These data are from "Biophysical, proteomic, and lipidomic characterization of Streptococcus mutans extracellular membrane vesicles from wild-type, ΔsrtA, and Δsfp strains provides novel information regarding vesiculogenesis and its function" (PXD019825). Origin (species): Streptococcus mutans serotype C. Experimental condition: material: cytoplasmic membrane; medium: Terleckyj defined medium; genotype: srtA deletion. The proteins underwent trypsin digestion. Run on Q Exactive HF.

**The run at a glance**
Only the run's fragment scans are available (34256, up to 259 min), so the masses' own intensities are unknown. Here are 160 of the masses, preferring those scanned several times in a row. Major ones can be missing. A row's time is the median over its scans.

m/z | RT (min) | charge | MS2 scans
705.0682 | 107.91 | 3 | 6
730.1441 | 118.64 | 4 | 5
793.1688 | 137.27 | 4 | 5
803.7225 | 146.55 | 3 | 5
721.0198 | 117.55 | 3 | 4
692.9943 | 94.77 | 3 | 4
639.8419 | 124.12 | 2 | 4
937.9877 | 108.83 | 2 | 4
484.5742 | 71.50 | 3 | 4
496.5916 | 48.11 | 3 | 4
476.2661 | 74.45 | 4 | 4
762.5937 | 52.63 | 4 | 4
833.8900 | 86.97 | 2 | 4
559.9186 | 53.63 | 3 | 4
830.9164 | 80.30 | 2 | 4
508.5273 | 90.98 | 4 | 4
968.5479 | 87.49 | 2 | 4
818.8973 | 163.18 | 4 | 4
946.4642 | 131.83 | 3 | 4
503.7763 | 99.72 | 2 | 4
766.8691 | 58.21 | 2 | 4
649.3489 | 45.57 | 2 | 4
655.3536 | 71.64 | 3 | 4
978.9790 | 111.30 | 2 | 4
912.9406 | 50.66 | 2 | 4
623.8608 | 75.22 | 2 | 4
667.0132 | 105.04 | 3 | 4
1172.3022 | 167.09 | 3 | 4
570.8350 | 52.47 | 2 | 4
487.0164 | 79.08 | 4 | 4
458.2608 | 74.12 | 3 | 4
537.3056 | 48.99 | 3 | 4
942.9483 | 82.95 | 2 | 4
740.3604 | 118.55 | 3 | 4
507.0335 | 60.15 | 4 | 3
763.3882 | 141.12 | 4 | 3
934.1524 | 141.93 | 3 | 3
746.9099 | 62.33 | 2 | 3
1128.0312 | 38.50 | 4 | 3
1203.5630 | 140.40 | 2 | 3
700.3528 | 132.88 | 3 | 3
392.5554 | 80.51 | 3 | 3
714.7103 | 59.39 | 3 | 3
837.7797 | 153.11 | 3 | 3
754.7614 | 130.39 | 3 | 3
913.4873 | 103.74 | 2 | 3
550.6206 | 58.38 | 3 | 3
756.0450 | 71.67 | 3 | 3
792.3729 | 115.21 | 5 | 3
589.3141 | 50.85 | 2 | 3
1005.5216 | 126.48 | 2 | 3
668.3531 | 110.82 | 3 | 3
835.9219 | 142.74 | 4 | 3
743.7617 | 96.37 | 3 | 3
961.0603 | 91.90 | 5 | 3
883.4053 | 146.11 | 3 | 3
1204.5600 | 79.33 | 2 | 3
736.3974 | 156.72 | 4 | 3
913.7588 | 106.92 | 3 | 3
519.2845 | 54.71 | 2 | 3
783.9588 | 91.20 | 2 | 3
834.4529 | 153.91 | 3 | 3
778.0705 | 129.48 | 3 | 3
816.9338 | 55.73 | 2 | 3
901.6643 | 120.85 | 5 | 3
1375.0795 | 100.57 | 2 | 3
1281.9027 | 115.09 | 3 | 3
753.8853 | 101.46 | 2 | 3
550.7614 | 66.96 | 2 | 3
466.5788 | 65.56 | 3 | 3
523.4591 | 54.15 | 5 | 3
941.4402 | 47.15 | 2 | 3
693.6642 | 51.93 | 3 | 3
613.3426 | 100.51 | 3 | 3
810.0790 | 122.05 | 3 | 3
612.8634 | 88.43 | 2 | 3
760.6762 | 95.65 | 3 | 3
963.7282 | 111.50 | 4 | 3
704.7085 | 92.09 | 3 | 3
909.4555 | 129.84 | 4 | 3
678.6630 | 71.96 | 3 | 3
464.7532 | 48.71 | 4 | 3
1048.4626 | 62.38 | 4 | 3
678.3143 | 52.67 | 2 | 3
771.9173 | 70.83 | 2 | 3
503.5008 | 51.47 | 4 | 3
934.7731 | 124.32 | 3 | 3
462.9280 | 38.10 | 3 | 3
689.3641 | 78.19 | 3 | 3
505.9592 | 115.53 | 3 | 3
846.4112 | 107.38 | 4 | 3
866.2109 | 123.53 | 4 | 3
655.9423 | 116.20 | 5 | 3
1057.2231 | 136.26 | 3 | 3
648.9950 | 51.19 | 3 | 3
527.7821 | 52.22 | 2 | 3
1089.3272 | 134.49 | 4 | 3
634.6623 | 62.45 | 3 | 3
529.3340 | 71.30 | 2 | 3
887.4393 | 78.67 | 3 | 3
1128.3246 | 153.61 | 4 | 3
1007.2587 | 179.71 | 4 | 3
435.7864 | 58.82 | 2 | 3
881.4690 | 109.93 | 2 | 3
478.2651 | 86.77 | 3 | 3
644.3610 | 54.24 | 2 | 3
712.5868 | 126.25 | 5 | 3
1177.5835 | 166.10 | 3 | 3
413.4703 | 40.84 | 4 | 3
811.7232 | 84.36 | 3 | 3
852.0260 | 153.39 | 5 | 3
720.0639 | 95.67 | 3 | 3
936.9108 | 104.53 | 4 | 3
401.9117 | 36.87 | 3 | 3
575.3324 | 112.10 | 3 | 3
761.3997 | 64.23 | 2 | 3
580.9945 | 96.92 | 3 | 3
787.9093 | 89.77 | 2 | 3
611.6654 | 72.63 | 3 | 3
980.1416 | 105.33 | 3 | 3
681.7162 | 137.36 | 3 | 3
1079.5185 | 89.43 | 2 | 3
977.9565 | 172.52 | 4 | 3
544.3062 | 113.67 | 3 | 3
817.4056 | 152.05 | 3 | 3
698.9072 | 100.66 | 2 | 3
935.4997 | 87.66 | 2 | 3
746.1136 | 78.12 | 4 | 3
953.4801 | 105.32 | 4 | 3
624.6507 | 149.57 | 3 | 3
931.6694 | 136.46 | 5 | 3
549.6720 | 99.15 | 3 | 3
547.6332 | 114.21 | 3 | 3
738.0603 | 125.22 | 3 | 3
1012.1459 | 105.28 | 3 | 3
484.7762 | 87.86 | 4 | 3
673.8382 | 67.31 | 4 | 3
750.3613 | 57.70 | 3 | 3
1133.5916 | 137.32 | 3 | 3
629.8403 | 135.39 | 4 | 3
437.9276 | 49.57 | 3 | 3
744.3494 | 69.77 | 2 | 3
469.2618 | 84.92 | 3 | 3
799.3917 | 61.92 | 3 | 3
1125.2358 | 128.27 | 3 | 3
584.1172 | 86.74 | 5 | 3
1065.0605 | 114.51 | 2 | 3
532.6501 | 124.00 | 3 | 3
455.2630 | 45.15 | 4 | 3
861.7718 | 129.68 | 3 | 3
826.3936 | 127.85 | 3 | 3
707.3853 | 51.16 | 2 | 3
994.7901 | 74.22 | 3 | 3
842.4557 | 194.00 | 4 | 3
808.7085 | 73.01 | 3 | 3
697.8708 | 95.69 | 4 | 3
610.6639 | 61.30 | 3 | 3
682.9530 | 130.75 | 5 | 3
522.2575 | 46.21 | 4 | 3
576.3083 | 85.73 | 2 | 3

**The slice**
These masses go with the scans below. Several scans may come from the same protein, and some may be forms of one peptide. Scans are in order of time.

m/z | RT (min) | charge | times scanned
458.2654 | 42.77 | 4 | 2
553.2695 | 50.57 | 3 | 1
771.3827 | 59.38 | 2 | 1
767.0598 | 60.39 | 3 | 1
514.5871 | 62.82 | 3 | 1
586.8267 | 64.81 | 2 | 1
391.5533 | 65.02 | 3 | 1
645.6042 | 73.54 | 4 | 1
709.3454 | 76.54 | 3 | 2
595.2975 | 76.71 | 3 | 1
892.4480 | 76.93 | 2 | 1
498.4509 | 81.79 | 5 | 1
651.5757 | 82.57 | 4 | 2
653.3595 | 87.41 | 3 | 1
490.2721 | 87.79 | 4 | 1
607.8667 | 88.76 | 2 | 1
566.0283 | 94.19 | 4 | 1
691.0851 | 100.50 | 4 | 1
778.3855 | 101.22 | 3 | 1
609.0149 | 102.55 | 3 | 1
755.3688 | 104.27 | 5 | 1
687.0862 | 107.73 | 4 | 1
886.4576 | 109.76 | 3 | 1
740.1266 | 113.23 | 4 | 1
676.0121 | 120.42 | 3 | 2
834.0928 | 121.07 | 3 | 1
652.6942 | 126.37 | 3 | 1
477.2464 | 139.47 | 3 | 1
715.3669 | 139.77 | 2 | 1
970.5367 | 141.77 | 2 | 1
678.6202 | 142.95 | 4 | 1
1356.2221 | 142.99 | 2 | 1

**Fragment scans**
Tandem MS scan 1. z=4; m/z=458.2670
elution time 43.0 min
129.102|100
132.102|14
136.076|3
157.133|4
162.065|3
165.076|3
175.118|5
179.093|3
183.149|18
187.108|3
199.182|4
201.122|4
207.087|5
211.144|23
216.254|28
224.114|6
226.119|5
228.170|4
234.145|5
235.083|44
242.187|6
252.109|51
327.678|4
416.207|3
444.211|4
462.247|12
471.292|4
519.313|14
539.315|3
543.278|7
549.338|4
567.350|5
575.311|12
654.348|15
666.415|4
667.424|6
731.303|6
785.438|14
Candidate sequences:
* NHPLLKDVKPLKAEDL, very likely
Source protein: dTDP-4-keto-L-rhamnose reductase (rmlC, P95779)
Fragment annotation: 132.102 -> y1, 575.311 -> y5, 785.438 -> y7, 252.109 -> b2, 462.247 -> b4, 235.083 -> b2-NH3, 224.114 -> a2, 444.211 -> KAED internal, 471.292 -> KDVK internal, 539.315 -> PLKAE internal, 567.350 -> PLLKD internal, 654.348 -> PLKAED internal, 666.415 -> PLLKDV internal

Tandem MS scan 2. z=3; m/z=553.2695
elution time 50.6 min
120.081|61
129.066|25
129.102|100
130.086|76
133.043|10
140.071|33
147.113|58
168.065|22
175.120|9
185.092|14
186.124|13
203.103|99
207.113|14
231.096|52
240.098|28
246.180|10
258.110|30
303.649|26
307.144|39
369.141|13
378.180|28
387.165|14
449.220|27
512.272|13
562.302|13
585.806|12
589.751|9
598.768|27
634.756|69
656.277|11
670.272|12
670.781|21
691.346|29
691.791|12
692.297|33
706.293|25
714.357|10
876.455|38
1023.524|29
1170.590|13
Candidate sequences:
* TEEQFFGKELAAC(+57.02)K, near certain
Source protein: dTDP-4-keto-L-rhamnose reductase (rmlC, P95779)
Fragment annotation: 147.113 -> y1, 307.144 -> y2, 378.180 -> y3, 449.220 -> y4, 562.302 -> y5, 691.346 -> y6, 876.455 -> y8, 1023.524 -> y9, 512.272 -> y9++, 1170.590 -> y10, 585.806 -> y10++, 714.357 -> y12++, 231.096 -> b2, 129.102 -> y1-H2O, 130.086 -> y1-NH3, 203.103 -> a2, 186.124 -> GK internal, 240.098 -> EQ-H2O internal, 258.110 -> EQ internal, 120.081 -> imm. F, 133.043 -> imm. C(cam)

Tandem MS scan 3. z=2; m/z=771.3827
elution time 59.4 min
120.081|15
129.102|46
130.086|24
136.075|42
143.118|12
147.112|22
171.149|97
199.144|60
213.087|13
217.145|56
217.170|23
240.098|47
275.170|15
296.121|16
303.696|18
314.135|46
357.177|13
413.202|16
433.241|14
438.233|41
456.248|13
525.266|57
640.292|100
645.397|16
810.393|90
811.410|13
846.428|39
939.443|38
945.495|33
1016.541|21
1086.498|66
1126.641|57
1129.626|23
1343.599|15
Candidate sequences:
* VVEQFEGLDSYGAK, very likely
Source protein: Endopeptidase (IGS65_006990, A0AAX1K123)
Fragment annotation: 147.112 -> y1, 275.170 -> y3, 438.233 -> y4, 525.266 -> y5, 640.292 -> y6, 810.393 -> y8, 939.443 -> y9, 1086.498 -> y10, 1343.599 -> y12, 199.144 -> b2, 456.248 -> b4, 129.102 -> y1-H2O, 130.086 -> y1-NH3, 171.149 -> a2, 357.177 -> VEQ internal, 120.081 -> imm. F, 136.075 -> imm. Y

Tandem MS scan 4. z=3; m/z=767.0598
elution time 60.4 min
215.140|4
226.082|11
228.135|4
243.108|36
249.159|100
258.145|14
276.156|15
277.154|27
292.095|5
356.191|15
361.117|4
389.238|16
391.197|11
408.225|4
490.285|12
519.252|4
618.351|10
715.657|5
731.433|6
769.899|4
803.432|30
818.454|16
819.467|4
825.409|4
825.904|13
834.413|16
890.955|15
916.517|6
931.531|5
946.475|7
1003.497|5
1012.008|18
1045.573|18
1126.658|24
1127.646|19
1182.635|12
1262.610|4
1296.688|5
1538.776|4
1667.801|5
Candidate sequences:
* YINQIENQNHNLSLQTLEK, near certain
Source protein: Transcriptional regulator (SMU_136c, Q8DWC8)
Fragment annotation: 276.156 -> y2, 389.238 -> y3, 490.285 -> y4, 618.351 -> y5, 731.433 -> y6, 818.454 -> y7, 931.531 -> y8, 1045.573 -> y9, 1182.635 -> y10, 1296.688 -> y11, 1538.776 -> y13, 769.899 -> y13++, 834.413 -> y14++, 890.955 -> y15++, 1012.008 -> y17++, 277.154 -> b2, 391.197 -> b3, 519.252 -> b4, 1003.497 -> b8, 258.145 -> y2-H2O, 825.409 -> y14-H2O++, 825.904 -> y14-NH3++, 946.475 -> y16-NH3++, 249.159 -> a2, 215.140 -> TL internal, 228.135 -> IN internal, 243.108 -> NQ internal, 356.191 -> INQ internal

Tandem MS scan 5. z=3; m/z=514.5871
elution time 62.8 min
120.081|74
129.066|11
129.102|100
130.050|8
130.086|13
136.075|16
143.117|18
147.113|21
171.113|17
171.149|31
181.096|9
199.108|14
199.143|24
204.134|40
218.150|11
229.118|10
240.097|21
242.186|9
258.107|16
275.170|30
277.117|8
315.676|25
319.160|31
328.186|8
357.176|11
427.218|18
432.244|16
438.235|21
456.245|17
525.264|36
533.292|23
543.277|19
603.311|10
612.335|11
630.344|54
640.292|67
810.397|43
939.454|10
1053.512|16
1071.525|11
Same neutral mass as scan 3, at another charge, but 3 min later. Recurring here: that scan's b2, b4, y1, y3, y4, y5, y6 and y8.
Candidate sequences:
* VVEQFEGLDSYGAK, near certain
Source protein: Endopeptidase (IGS65_006990, A0AAX1K123)
Fragment annotation: 147.113 -> y1, 218.150 -> y2, 275.170 -> y3, 438.235 -> y4, 525.264 -> y5, 640.292 -> y6, 810.397 -> y8, 199.143 -> b2, 328.186 -> b3, 456.245 -> b4, 603.311 -> b5, 129.102 -> y1-H2O, 130.086 -> y1-NH3, 171.149 -> a2, 129.066 -> GA internal, 143.117 -> GL-CO internal, 171.113 -> GL internal, 229.118 -> VE internal, 240.097 -> EQ-H2O internal, 258.107 -> EQ internal, 277.117 -> FE internal, 357.176 -> VEQ internal, 120.081 -> imm. F, 136.075 -> imm. Y
Further peaks fit a co-eluting peptide: IKNIDRPGLMSSLPTIDGK (4+), giving 204.134 -> y2, 242.186 -> b2, 319.160 -> y3, 432.244 -> y4, 533.292 -> y5, 630.344 -> y6

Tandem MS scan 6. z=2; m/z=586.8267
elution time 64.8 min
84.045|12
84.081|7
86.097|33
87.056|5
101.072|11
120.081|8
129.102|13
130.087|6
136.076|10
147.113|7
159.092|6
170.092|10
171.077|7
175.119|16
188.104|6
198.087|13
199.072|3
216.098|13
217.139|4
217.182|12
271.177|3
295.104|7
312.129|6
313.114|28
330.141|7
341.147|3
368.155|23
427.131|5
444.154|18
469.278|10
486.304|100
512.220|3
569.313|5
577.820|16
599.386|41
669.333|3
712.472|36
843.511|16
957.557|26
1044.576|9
Candidate sequences:
* QSNMLIPTLR, near certain
Source protein: Proline--tRNA ligase (proS, Q8DSJ9)
Fragment annotation: 175.119 -> y1, 486.304 -> y4, 599.386 -> y5, 712.472 -> y6, 843.511 -> y7, 957.557 -> y8, 216.098 -> b2, 330.141 -> b3, 271.177 -> y2-NH3, 469.278 -> y4-NH3, 198.087 -> b2-H2O, 199.072 -> b2-NH3, 312.129 -> b3-H2O, 313.114 -> b3-NH3, 444.154 -> b4-NH3, 669.333 -> b6-H2O, 101.072 -> a1, 188.104 -> a2, 577.820 -> p-H2O++, 84.045 -> imm. Q-NH3, 86.097 -> imm. L/I, 87.056 -> imm. N

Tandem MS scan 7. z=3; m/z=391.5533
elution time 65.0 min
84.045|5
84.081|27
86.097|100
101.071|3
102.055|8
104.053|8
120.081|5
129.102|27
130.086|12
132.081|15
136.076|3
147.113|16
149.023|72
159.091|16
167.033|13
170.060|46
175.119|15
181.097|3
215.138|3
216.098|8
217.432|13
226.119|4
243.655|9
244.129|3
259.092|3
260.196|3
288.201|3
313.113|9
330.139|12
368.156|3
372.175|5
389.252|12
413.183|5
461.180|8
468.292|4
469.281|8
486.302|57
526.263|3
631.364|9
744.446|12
The same neutral mass as scan 6, at another charge and at about the same time. The peaks in common include scan 6's b2, b3, y1 and y4.
Candidate sequences:
* QSNMLIPTLR, near certain
Source protein: Proline--tRNA ligase (proS, Q8DSJ9)
Fragment annotation: 175.119 -> y1, 288.201 -> y2, 389.252 -> y3, 486.302 -> y4, 243.655 -> y4++, 216.098 -> b2, 330.139 -> b3, 461.180 -> b4, 468.292 -> y4-H2O, 469.281 -> y4-NH3, 313.113 -> b3-NH3, 101.071 -> a1, 215.138 -> TL internal, 84.045 -> imm. Q-NH3, 86.097 -> imm. L/I, 104.053 -> imm. M

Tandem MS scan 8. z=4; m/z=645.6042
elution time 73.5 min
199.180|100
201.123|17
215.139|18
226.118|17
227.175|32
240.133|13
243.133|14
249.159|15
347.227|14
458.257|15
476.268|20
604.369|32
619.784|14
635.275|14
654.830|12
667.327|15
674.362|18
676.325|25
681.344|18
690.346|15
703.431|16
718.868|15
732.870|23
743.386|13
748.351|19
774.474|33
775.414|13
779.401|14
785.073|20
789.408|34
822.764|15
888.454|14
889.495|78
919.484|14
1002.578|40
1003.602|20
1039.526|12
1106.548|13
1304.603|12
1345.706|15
Candidate sequences:
* DLGATDWQTFTKVIFPLSLNGVR isolated at M+1, toss-up
Source protein: Spermidine/putrescine ABC transporter, permease protein (potB, Q8DUF6), if the peptide is right
Fragment annotation: 1002.578 -> y9, 201.123 -> a2

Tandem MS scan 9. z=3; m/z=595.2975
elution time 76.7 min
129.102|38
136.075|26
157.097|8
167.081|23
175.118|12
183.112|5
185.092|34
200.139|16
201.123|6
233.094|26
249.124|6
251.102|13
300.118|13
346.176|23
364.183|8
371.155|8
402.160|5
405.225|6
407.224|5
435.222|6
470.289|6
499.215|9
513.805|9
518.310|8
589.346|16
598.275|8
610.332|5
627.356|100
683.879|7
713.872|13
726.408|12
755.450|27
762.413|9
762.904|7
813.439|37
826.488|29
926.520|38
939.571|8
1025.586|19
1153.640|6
Candidate sequences:
* EMPSDAQVISHALMVR, near certain
Source protein: Proline--tRNA ligase (proS, Q8DSJ9)
Fragment annotation: 175.118 -> y1, 405.225 -> y3, 518.310 -> y4, 589.346 -> y5, 726.408 -> y6, 813.439 -> y7, 407.224 -> y7++, 926.520 -> y8, 1025.586 -> y9, 1153.640 -> y10, 713.872 -> y13++, 598.275 -> b11++, 233.094 -> a2, 300.118 -> PSD internal, 371.155 -> PSDA internal, 402.160 -> SDAQ internal, 499.215 -> PSDAQ internal

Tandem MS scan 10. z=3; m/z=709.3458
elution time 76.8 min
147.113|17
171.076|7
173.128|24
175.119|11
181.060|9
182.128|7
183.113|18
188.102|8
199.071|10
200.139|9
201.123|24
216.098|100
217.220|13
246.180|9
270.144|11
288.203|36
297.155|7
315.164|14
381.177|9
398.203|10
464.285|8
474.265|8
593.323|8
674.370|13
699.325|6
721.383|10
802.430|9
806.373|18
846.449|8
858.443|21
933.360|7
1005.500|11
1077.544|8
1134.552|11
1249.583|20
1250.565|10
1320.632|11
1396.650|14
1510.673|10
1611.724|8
Candidate sequences:
* TNVTVTNFDEFHQEFAVK, near certain
Source protein: Endopeptidase (IGS65_006990, A0AAX1K123)
Fragment annotation: 147.113 -> y1, 246.180 -> y2, 464.285 -> y4, 593.323 -> y5, 721.383 -> y6, 858.443 -> y7, 1005.500 -> y8, 1134.552 -> y9, 1249.583 -> y10, 1396.650 -> y11, 1510.673 -> y12, 1611.724 -> y13, 806.373 -> y13++, 216.098 -> b2, 315.164 -> b3, 199.071 -> b2-NH3, 297.155 -> b3-H2O, 398.203 -> b4-H2O, 1250.565 -> b11-H2O, 188.102 -> a2, 173.128 -> VT-CO internal, 183.113 -> VT-H2O internal, 201.123 -> VT internal

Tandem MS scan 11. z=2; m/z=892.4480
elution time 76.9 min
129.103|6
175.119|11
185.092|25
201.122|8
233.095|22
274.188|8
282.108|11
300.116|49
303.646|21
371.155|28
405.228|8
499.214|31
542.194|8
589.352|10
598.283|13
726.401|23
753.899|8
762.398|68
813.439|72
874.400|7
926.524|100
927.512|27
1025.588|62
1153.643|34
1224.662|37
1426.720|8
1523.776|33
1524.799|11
Same neutral mass as scan 9, at another charge and at about the same time. The peaks in common include that scan's y1, y3, y5, y6, y7, y8, y9 and y10.
Candidate sequences:
* EMPSDAQVISHALMVR, near certain
Source protein: Proline--tRNA ligase (proS, Q8DSJ9)
Fragment annotation: 175.119 -> y1, 274.188 -> y2, 405.228 -> y3, 589.352 -> y5, 726.401 -> y6, 813.439 -> y7, 926.524 -> y8, 1025.588 -> y9, 1153.643 -> y10, 1426.720 -> y13, 1523.776 -> y14, 762.398 -> y14++, 598.283 -> b11++, 753.899 -> y14-NH3++, 542.194 -> b5-H2O, 233.095 -> a2, 185.092 -> PS internal, 201.122 -> IS internal, 371.155 -> PSDA internal, 499.214 -> PSDAQ internal

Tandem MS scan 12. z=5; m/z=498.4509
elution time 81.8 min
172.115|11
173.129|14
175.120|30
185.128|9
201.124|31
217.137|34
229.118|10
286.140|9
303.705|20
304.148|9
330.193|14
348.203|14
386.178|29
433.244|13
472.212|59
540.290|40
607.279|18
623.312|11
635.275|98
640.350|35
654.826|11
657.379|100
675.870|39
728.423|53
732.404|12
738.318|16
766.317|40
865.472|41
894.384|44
Candidate sequences:
* ARDEYMQMLASIDVHAPAKWR, near certain
Source protein: Endopeptidase (IGS65_006990, A0AAX1K123)
Fragment annotation: 175.120 -> y1, 657.379 -> y5, 728.423 -> y6, 865.472 -> y7, 433.244 -> y7++, 540.290 -> y9++, 640.350 -> y11++, 675.870 -> y12++, 732.404 -> y13++, 472.212 -> b4, 635.275 -> b5, 766.317 -> b6, 894.384 -> b7, 607.279 -> a5, 738.318 -> a6, 173.129 -> SI-CO internal, 185.128 -> LA internal, 201.124 -> SI internal, 229.118 -> ID internal

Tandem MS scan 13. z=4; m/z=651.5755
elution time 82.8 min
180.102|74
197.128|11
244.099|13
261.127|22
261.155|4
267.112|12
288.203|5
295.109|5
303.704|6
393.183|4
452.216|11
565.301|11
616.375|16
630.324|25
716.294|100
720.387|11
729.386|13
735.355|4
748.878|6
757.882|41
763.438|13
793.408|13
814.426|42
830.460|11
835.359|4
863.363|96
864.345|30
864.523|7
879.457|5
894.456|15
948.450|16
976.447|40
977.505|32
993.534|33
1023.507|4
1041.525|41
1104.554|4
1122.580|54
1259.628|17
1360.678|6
Candidate sequences:
* NRDQSDFILGPTHEETFTNLIR, near certain
Source protein: Proline--tRNA ligase (proS, Q8DSJ9)
Fragment annotation: 288.203 -> y2, 616.375 -> y5, 763.438 -> y6, 993.534 -> y8, 1122.580 -> y9, 1259.628 -> y10, 630.324 -> y10++, 1360.678 -> y11, 757.882 -> y13++, 814.426 -> y14++, 716.294 -> b6, 863.363 -> b7, 976.447 -> b8, 1104.554 -> y9-H2O, 748.878 -> y13-H2O++, 948.450 -> a8

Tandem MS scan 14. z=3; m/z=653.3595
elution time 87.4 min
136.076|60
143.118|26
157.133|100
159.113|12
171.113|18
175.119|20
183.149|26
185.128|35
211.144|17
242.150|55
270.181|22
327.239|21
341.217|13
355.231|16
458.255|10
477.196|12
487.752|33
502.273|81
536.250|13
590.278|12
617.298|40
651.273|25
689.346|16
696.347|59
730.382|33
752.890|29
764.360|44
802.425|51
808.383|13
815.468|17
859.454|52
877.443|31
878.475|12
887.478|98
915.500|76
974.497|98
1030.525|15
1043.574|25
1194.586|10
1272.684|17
Candidate sequences:
* IGAVEM(+15.99)LAPTLLTADLWK, very likely
Source protein: a variant or close relative of Proline--tRNA ligase (proS, Q8DSJ9)
Fragment annotation: 171.113 -> b2, 242.150 -> b3, 341.217 -> b4, 617.298 -> b6, 730.382 -> b7, 1043.574 -> y9-NH3, 143.118 -> a2
Further peaks fit a co-eluting peptide: LGYPLLDEMTR (2+), giving 175.119 -> y1, 536.250 -> y4, 651.273 -> y5, 764.360 -> y6, 877.443 -> y7, 974.497 -> y8, 1194.586 -> y10

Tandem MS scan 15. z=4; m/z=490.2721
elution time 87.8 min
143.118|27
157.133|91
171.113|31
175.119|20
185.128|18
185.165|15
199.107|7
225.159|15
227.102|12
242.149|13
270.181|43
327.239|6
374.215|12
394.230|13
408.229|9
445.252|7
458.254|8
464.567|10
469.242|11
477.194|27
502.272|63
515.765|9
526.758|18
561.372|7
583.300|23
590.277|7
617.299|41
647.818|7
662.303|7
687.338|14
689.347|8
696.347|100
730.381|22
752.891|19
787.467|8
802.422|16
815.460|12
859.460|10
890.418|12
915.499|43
The same neutral mass as scan 14, in a different charge state and at about the same time. Recurring here: scan 14's b2, b3, b6 and b7.
Candidate sequences:
* IGAVEM(+15.99)LAPTLLTADLWK, toss-up
Source protein: a variant or close relative of Proline--tRNA ligase (proS, Q8DSJ9), if the peptide is right
Fragment annotation: 171.113 -> b2, 242.149 -> b3, 617.299 -> b6, 730.381 -> b7, 143.118 -> a2

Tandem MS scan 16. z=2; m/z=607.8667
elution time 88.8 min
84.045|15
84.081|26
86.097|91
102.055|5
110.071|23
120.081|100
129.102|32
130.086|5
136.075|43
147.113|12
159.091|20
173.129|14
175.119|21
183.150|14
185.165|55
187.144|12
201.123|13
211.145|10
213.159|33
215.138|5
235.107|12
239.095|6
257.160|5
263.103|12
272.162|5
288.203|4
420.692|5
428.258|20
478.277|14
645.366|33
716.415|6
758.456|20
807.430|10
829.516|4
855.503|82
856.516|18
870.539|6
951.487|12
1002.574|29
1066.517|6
Candidate sequences:
* VIFPLSLNGVR, near certain
Source protein: Spermidine/putrescine ABC transporter, permease protein (potB, Q8DUF6)
Fragment annotation: 175.119 -> y1, 645.366 -> y6, 758.456 -> y7, 855.503 -> y8, 428.258 -> y8++, 1002.574 -> y9, 213.159 -> b2, 257.160 -> y2-NH3, 185.165 -> a2, 173.129 -> LS-CO internal, 183.150 -> PL-CO internal, 201.123 -> LS internal, 211.145 -> PL internal, 86.097 -> imm. L/I, 120.081 -> imm. F

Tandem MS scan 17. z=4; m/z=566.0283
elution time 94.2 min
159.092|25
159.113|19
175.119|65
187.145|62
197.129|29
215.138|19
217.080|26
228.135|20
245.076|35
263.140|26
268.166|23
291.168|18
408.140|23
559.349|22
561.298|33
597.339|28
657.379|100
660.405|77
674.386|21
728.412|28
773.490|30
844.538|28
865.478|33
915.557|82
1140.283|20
Compared with scan 12, the neutral mass is about 227.13 Da lighter. The peaks in common include that scan's y1, y5, y6 and y7. Shifted by that mass: scan 12's b4 to 245.076 (b2 here), b5 to 408.140 (b3 here).
Candidate sequences:
* DEYMQMLASIDVHAPAKWR, very likely
Source protein: Endopeptidase (IGS65_006990, A0AAX1K123)
Fragment annotation: 175.119 -> y1, 657.379 -> y5, 728.412 -> y6, 865.478 -> y7, 245.076 -> b2, 408.140 -> b3, 217.080 -> a2, 159.092 -> imm. W

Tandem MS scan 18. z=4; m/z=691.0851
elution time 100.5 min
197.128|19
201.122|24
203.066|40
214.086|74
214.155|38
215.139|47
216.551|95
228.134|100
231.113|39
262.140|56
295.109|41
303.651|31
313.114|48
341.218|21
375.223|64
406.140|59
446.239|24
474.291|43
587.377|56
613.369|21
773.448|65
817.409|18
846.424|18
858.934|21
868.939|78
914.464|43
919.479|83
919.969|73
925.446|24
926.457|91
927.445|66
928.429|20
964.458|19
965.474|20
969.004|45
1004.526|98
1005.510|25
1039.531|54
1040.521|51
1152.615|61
Candidate sequences:
* DSQEFM(+15.99)AVTPDRTDLEHWLVLDK, very likely
Source protein: Proline--tRNA ligase (proS, Q8DSJ9)
Fragment annotation: 262.140 -> y2, 375.223 -> y3, 474.291 -> y4, 587.377 -> y5, 773.448 -> y6, 868.939 -> y14++, 919.479 -> y15++, 969.004 -> y16++, 1004.526 -> y17++, 203.066 -> b2, 313.114 -> b3-H2O

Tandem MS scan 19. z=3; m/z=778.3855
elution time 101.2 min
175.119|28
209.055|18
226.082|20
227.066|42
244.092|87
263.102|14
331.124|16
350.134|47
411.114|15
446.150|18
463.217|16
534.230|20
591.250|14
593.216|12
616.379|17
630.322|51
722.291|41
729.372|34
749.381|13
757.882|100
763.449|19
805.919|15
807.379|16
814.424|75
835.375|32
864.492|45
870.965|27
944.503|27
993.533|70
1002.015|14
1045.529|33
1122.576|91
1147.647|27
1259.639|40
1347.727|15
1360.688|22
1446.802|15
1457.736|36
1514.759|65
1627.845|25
Against scan 13, the neutral mass is about 270.14 Da lighter. Shared peaks include that scan's y6, y8, y9, y10, y10++, y11, y13++ and y14++. Shifted by that mass: that scan's b6 to 446.150 (b4 here), b7 to 593.216 (b5 here).
Candidate sequences:
* DQSDFILGPTHEETFTNLIR, near certain
Source protein: Proline--tRNA ligase (proS, Q8DSJ9)
Fragment annotation: 175.119 -> y1, 616.379 -> y5, 763.449 -> y6, 864.492 -> y7, 993.533 -> y8, 1122.576 -> y9, 1259.639 -> y10, 630.322 -> y10++, 1360.688 -> y11, 1457.736 -> y12, 729.372 -> y12++, 1514.759 -> y13, 757.882 -> y13++, 1627.845 -> y14, 814.424 -> y14++, 870.965 -> y15++, 944.503 -> y16++, 1002.015 -> y17++, 1045.529 -> y18++, 244.092 -> b2, 331.124 -> b3, 446.150 -> b4, 593.216 -> b5, 226.082 -> b2-H2O, 227.066 -> b2-NH3, 263.102 -> DF internal, 350.134 -> SDF internal, 463.217 -> SDFI internal

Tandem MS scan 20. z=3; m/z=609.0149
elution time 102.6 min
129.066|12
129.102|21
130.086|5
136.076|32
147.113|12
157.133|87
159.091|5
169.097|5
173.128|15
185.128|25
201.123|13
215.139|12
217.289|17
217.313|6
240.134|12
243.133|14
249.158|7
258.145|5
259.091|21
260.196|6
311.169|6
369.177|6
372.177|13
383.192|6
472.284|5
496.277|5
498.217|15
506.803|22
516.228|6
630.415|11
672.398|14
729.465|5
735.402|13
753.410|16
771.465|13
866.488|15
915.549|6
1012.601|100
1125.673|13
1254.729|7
Candidate sequences:
* AIGSIEEIPADVLKEIK, near certain
Source protein: Proline--tRNA ligase (proS, Q8DSJ9)
Fragment annotation: 147.113 -> y1, 260.196 -> y2, 630.415 -> y5, 915.549 -> y8, 1012.601 -> y9, 506.803 -> y9++, 1254.729 -> y11, 185.128 -> b2, 129.102 -> y1-H2O, 130.086 -> y1-NH3, 311.169 -> b4-H2O, 157.133 -> a2, 169.097 -> PA internal, 173.128 -> SI-CO internal, 201.123 -> SI internal, 215.139 -> IE-CO internal, 240.134 -> KE-H2O internal, 243.133 -> IE internal, 258.145 -> KE internal, 259.091 -> EE internal, 372.177 -> IEE internal, 383.192 -> PADV internal, 496.277 -> PADVL internal

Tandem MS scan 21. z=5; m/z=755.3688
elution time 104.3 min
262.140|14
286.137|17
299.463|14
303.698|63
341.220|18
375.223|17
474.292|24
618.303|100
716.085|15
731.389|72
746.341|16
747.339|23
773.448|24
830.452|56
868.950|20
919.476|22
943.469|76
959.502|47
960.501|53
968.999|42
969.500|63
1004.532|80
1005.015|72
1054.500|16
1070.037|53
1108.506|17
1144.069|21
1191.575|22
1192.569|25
Relative to scan 18, the neutral mass is about 1011.50 Da heavier. The peaks in common include that scan's y2, y3, y4, y6, y14++, y15++, y16++ and y17++.
Candidate sequences:
* AIIGDGGAMGGKDSQEFMAVTPDRTDLEHWLVLDK, very likely
Source protein: Proline--tRNA ligase (proS, Q8DSJ9)
Fragment annotation: 262.140 -> y2, 375.223 -> y3, 474.292 -> y4, 773.448 -> y6, 868.950 -> y14++, 919.476 -> y15++, 968.999 -> y16++, 1004.532 -> y17++, 1070.037 -> y18++, 960.501 -> y16-NH3++, 286.137 -> IGD internal, 969.500 -> y16++ 13C

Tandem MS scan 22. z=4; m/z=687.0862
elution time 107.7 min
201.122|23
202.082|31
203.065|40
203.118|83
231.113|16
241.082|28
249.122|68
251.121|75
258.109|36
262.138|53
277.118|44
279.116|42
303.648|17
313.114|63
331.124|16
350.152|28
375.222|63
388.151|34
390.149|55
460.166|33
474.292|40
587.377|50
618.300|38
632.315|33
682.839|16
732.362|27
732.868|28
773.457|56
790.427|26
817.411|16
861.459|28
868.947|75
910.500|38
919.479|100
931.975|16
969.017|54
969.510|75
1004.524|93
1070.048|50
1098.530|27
Relative to scan 18, this peptide measures about 16.00 Da lighter. Recurring here: scan 18's y3, y4, y5, y6, y14++, y15++, y16++ and y17++.
Candidate sequences:
* DSQEFMAVTPDRTDLEHWLVLDK, near certain
Source protein: Proline--tRNA ligase (proS, Q8DSJ9)
Fragment annotation: 262.138 -> y2, 375.222 -> y3, 474.292 -> y4, 587.377 -> y5, 773.457 -> y6, 910.500 -> y7, 868.947 -> y14++, 919.479 -> y15++, 969.017 -> y16++, 1004.524 -> y17++, 1070.048 -> y18++, 203.065 -> b2, 331.124 -> b3, 460.166 -> b4, 313.114 -> b3-H2O, 201.122 -> VT internal, 249.122 -> EF-CO internal, 251.121 -> FM-CO internal, 258.109 -> QE internal, 277.118 -> EF internal, 279.116 -> FM internal, 350.152 -> FMA internal, 969.510 -> y16++ 13C

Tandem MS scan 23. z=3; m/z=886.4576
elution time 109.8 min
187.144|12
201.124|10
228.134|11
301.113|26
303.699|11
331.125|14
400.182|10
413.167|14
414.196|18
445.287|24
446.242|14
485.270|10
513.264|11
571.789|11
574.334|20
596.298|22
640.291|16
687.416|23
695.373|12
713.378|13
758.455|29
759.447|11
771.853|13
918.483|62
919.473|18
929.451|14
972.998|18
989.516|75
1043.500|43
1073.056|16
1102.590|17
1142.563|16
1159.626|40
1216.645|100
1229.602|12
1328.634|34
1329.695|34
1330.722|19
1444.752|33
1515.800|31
Candidate sequences:
* VN(+0.98)GQLTVSENVADLGGLAC(+57.02)ALEAAKR, very likely
Source protein: Endopeptidase (IGS65_006990, A0AAX1K123)
Fragment annotation: 445.287 -> y4, 574.334 -> y5, 687.416 -> y6, 758.455 -> y7, 918.483 -> y8, 989.516 -> y9, 1102.590 -> y10, 1159.626 -> y11, 1216.645 -> y12, 1444.752 -> y14, 1515.800 -> y15, 972.998 -> y19++, 1073.056 -> y21++, 400.182 -> b4, 513.264 -> b5, 713.378 -> b7, 929.451 -> b9, 1043.500 -> b10, 1142.563 -> b11, 1328.634 -> b13, 596.298 -> b6-H2O, 695.373 -> b7-H2O, 485.270 -> a5, 201.124 -> TV internal, 228.134 -> LGG internal, 301.113 -> N(+0.98)GQ internal, 331.125 -> SEN internal, 414.196 -> N(+0.98)GQL internal

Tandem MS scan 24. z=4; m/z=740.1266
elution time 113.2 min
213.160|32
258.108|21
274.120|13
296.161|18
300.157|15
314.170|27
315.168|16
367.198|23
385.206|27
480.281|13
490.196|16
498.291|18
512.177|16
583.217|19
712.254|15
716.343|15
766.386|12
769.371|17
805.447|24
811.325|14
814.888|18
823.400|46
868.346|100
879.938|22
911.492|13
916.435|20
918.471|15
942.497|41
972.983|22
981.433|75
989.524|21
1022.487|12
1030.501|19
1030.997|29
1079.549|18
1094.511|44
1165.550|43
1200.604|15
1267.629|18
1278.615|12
Candidate sequences:
* IVNSLGEAIDWINTYTSHHSESIITR isolated at M+1, very likely
Source protein: Gamma-glutamyl phosphate reductase (proA, Q8DVM9)
Fragment annotation: 805.447 -> y7, 942.497 -> y8, 1079.549 -> y9, 1267.629 -> y11, 766.386 -> y13++, 823.400 -> y14++, 879.938 -> y15++, 972.983 -> y16++, 1030.501 -> y17++, 213.160 -> b2, 814.888 -> y14-NH3++, 258.108 -> GEA internal, 296.161 -> EAI-H2O internal, 300.157 -> LGE internal, 314.170 -> EAI internal, 315.168 -> NSL internal, 1030.997 -> y17++ 13C

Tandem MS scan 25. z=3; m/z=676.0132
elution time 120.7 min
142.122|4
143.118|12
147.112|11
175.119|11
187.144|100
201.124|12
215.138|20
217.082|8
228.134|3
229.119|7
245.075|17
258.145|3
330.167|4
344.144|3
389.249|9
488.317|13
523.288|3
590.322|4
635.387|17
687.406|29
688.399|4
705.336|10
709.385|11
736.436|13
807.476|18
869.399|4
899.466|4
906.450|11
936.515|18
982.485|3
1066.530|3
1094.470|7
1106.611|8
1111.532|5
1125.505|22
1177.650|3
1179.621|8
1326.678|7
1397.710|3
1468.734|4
Candidate sequences:
* TIDEVAAFLEIDPTQTIK with a sodium ion in place of a proton (+21.982 Da) (unlocalised), very likely
Source protein: Proline--tRNA ligase (proS, Q8DSJ9)
Fragment annotation: 147.112 -> y1, 687.406 -> y6, 1066.530 -> y9, 1179.621 -> y10, 590.322 -> y10++, 1326.678 -> y11, 1397.710 -> y12, 906.450 -> y16++, 215.138 -> b2, 330.167 -> b3, 1111.532 -> b10, 187.144 -> a2, 201.124 -> ID-CO internal, 217.082 -> DE-CO internal, 229.119 -> ID internal, 245.075 -> DE internal, 344.144 -> DEV internal
Further peaks fit a co-eluting peptide: AADTMLNMAGIEATFVITR (3+), giving 175.119 -> y1, 389.249 -> y3, 488.317 -> y4, 635.387 -> y5, 736.436 -> y6, 807.476 -> y7, 936.515 -> y8, 1106.611 -> y10, 1177.650 -> y11

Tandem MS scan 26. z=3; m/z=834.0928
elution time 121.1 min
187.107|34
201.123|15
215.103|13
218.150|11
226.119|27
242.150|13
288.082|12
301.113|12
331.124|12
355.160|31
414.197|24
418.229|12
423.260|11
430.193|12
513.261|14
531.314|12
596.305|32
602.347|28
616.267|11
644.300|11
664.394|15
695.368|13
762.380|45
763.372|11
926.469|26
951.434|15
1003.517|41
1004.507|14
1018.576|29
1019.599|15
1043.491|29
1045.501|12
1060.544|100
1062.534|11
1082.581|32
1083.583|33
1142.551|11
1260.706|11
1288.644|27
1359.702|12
Candidate sequences:
* VNGQLTVSENVADLGGLAC(+57.02)ALEAAK, very likely
Source protein: Endopeptidase (IGS65_006990, A0AAX1K123)
Fragment annotation: 218.150 -> y2, 418.229 -> y4, 531.314 -> y5, 602.347 -> y6, 762.380 -> y7, 1003.517 -> y10, 1060.544 -> y11, 1288.644 -> y13, 1359.702 -> y14, 201.123 -> y2-NH3, 596.305 -> b6-NH3, 695.368 -> b7-NH3, 187.107 -> VS internal, 242.150 -> QL internal, 331.124 -> SEN internal, 414.197 -> ENVA internal, 430.193 -> VSEN internal

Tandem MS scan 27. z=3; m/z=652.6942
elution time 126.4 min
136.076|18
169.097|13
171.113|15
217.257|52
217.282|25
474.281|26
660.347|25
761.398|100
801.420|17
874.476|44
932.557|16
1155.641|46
Candidate sequences:
* IGAVEM(+15.99)LAPALLTADLWR, very likely
Source protein: Proline--tRNA ligase (proS, Q8DSJ9)
Fragment annotation: 474.281 -> y3, 660.347 -> y5, 761.398 -> y6, 874.476 -> y7, 1155.641 -> y10, 171.113 -> b2, 801.420 -> b8, 169.097 -> AP internal

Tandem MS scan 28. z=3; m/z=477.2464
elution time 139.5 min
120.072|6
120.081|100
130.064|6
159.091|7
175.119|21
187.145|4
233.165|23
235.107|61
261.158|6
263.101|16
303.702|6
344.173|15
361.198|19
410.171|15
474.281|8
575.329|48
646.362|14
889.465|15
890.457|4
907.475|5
Candidate sequences:
* DFFINFATIWR, near certain
Source protein: Endopeptidase (IGS65_006990, A0AAX1K123)
Fragment annotation: 175.119 -> y1, 361.198 -> y2, 474.281 -> y3, 575.329 -> y4, 646.362 -> y5, 907.475 -> y7, 263.101 -> b2, 410.171 -> b3, 344.173 -> y2-NH3, 889.465 -> y7-H2O, 890.457 -> y7-NH3, 235.107 -> a2, 233.165 -> FI-CO internal, 261.158 -> FI internal, 120.081 -> imm. F, 159.091 -> imm. W

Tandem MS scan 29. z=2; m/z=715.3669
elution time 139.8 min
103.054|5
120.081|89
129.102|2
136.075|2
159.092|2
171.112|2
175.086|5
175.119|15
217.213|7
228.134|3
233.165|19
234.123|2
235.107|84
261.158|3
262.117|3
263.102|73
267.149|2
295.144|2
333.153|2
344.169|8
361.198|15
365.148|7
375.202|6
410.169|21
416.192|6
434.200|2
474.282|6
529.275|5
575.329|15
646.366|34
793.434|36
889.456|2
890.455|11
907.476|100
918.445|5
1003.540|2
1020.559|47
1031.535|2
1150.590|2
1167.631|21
The same neutral mass as scan 28, in a different charge state and at about the same time. Recurring here: scan 28's b2, b3, y1, y2, y3, y4, y5 and y7.
Candidate sequences:
* DFFINFATIWR, near certain
Source protein: Endopeptidase (IGS65_006990, A0AAX1K123)
Fragment annotation: 175.119 -> y1, 361.198 -> y2, 474.282 -> y3, 575.329 -> y4, 646.366 -> y5, 793.434 -> y6, 907.476 -> y7, 1020.559 -> y8, 1167.631 -> y9, 263.102 -> b2, 410.169 -> b3, 344.169 -> y2-NH3, 890.455 -> y7-NH3, 1003.540 -> y8-NH3, 235.107 -> a2, 228.134 -> IN internal, 233.165 -> FI-CO internal, 234.123 -> NF-CO internal, 261.158 -> FI internal, 262.117 -> NF internal, 267.149 -> FF-CO internal, 295.144 -> FF internal, 333.153 -> NFA internal, 375.202 -> FIN internal, 434.200 -> NFAT internal, 120.081 -> imm. F, 159.092 -> imm. W

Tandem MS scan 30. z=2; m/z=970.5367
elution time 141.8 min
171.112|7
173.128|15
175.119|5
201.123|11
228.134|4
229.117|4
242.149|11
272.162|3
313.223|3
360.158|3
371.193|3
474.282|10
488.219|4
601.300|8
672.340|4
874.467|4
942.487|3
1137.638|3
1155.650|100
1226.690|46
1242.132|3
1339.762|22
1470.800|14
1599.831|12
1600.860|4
Relative to scan 27, this peptide measures about 16.00 Da lighter. The peaks in common include scan 27's b2, y3, y7 and y10.
Candidate sequences:
* IGAVEMLAPALLTADLWR, near certain
Source protein: Proline--tRNA ligase (proS, Q8DSJ9)
Fragment annotation: 175.119 -> y1, 474.282 -> y3, 874.467 -> y7, 1155.650 -> y10, 1226.690 -> y11, 1339.762 -> y12, 1470.800 -> y13, 1599.831 -> y14, 171.112 -> b2, 242.149 -> b3, 601.300 -> b6, 1137.638 -> y10-H2O, 201.123 -> VE-CO internal, 228.134 -> GAV internal, 229.117 -> VE internal, 360.158 -> VEM internal

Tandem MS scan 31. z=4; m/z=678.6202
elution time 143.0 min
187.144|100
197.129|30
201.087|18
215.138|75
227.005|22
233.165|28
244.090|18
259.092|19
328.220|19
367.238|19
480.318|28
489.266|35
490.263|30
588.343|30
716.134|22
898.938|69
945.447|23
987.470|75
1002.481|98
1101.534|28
Candidate sequences:
* TLLFIADDEPVVALLVGNDQVNEVK, very likely
Source protein: Proline--tRNA ligase (proS, Q8DSJ9)
Fragment annotation: 489.266 -> y4, 588.343 -> y5, 945.447 -> y8, 1002.481 -> y9, 1101.534 -> y10, 215.138 -> b2, 328.220 -> b3, 197.129 -> b2-H2O, 187.144 -> a2, 244.090 -> DQ internal, 480.318 -> PVVAL internal

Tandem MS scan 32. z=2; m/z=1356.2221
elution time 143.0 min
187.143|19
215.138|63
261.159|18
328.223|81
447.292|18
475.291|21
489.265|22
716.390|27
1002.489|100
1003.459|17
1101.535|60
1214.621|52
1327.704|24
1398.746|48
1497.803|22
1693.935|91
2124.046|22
Same neutral mass as scan 31, in a different charge state and at about the same time. Recurring here: scan 31's b2, b3, y4, y9 and y10.
Candidate sequences:
* TLLFIADDEPVVALLVGNDQVNEVK, near certain
Source protein: Proline--tRNA ligase (proS, Q8DSJ9)
Fragment annotation: 489.265 -> y4, 716.390 -> y6, 1002.489 -> y9, 1101.535 -> y10, 1327.704 -> y12, 1398.746 -> y13, 1693.935 -> y16, 2124.046 -> y20, 215.138 -> b2, 328.223 -> b3, 475.291 -> b4, 1214.621 -> b11, 1497.803 -> b14, 187.143 -> a2, 447.292 -> a4, 261.159 -> LF internal

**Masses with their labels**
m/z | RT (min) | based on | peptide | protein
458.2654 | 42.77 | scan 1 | NHPLLKDVKPLKAEDL | rmlC
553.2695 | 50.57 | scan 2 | TEEQFFGKELAAC(+57.02)K | rmlC
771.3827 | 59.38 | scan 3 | VVEQFEGLDSYGAK | Endopeptidase (A0AAX1K123)
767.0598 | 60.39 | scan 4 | YINQIENQNHNLSLQTLEK | Transcriptional regulator (Q8DWC8)
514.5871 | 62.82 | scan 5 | VVEQFEGLDSYGAK | Endopeptidase (A0AAX1K123)
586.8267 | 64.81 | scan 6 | QSNMLIPTLR | proS
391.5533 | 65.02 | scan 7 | QSNMLIPTLR | proS
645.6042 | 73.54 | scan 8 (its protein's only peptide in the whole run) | DLGATDWQTFTKVIFPLSLNGVR isolated at M+1 (only a guess) | potB, if the peptide is right (rests on one peptide)
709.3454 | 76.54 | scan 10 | TNVTVTNFDEFHQEFAVK | Endopeptidase (A0AAX1K123)
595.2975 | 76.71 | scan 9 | EMPSDAQVISHALMVR | proS
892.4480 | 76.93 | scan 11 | EMPSDAQVISHALMVR | proS
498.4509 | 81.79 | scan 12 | ARDEYMQMLASIDVHAPAKWR | Endopeptidase (A0AAX1K123)
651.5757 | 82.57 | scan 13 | NRDQSDFILGPTHEETFTNLIR | proS
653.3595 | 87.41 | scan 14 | IGAVEM(+15.99)LAPTLLTADLWK | a variant or close relative of proS
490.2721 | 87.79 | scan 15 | IGAVEM(+15.99)LAPTLLTADLWK (uncertain) | a variant or close relative of proS, if the peptide is right
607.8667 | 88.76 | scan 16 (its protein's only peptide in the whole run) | VIFPLSLNGVR | potB (rests on one peptide)
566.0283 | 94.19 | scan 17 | DEYMQMLASIDVHAPAKWR | Endopeptidase (A0AAX1K123)
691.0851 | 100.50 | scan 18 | DSQEFM(+15.99)AVTPDRTDLEHWLVLDK | proS
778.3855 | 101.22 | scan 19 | DQSDFILGPTHEETFTNLIR | proS
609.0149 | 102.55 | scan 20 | AIGSIEEIPADVLKEIK | proS
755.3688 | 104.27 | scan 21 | AIIGDGGAMGGKDSQEFMAVTPDRTDLEHWLVLDK | proS
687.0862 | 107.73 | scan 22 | DSQEFMAVTPDRTDLEHWLVLDK | proS
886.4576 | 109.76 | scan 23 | VN(+0.98)GQLTVSENVADLGGLAC(+57.02)ALEAAKR | Endopeptidase (A0AAX1K123)
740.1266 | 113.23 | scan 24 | IVNSLGEAIDWINTYTSHHSESIITR isolated at M+1 | proA
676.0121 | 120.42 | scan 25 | TIDEVAAFLEIDPTQTIK with a sodium ion in place of a proton (+21.982 Da) (unlocalised) | proS
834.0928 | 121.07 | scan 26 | VNGQLTVSENVADLGGLAC(+57.02)ALEAAK | Endopeptidase (A0AAX1K123)
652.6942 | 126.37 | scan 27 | IGAVEM(+15.99)LAPALLTADLWR | proS
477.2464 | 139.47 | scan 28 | DFFINFATIWR | Endopeptidase (A0AAX1K123)
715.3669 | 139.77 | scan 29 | DFFINFATIWR | Endopeptidase (A0AAX1K123)
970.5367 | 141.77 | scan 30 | IGAVEMLAPALLTADLWR | proS
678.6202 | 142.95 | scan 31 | TLLFIADDEPVVALLVGNDQVNEVK | proS
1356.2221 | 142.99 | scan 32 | TLLFIADDEPVVALLVGNDQVNEVK | proS

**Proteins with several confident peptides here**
- Scans 1 and 2: 2 peptides of dTDP-4-keto-L-rhamnose reductase (rmlC, P95779). These scans cover residues 2-15 and 183-198 of its 198 residues.
- Scans 3, 5, 10, 12, 17, 23, 26, 28 and 29: 7 peptides of Endopeptidase (IGS65_006990, A0AAX1K123). These scans cover residues 517-556, 564-574 and 577-615 of its 631 residues.
- Scans 6, 7, 9, 11, 13, 14, 18, 19, 20, 21, 22, 25, 27, 30, 31 and 32: 11 peptides of Proline--tRNA ligase (proS, Q8DSJ9) or of its close relatives. Scan 15 may belong here too.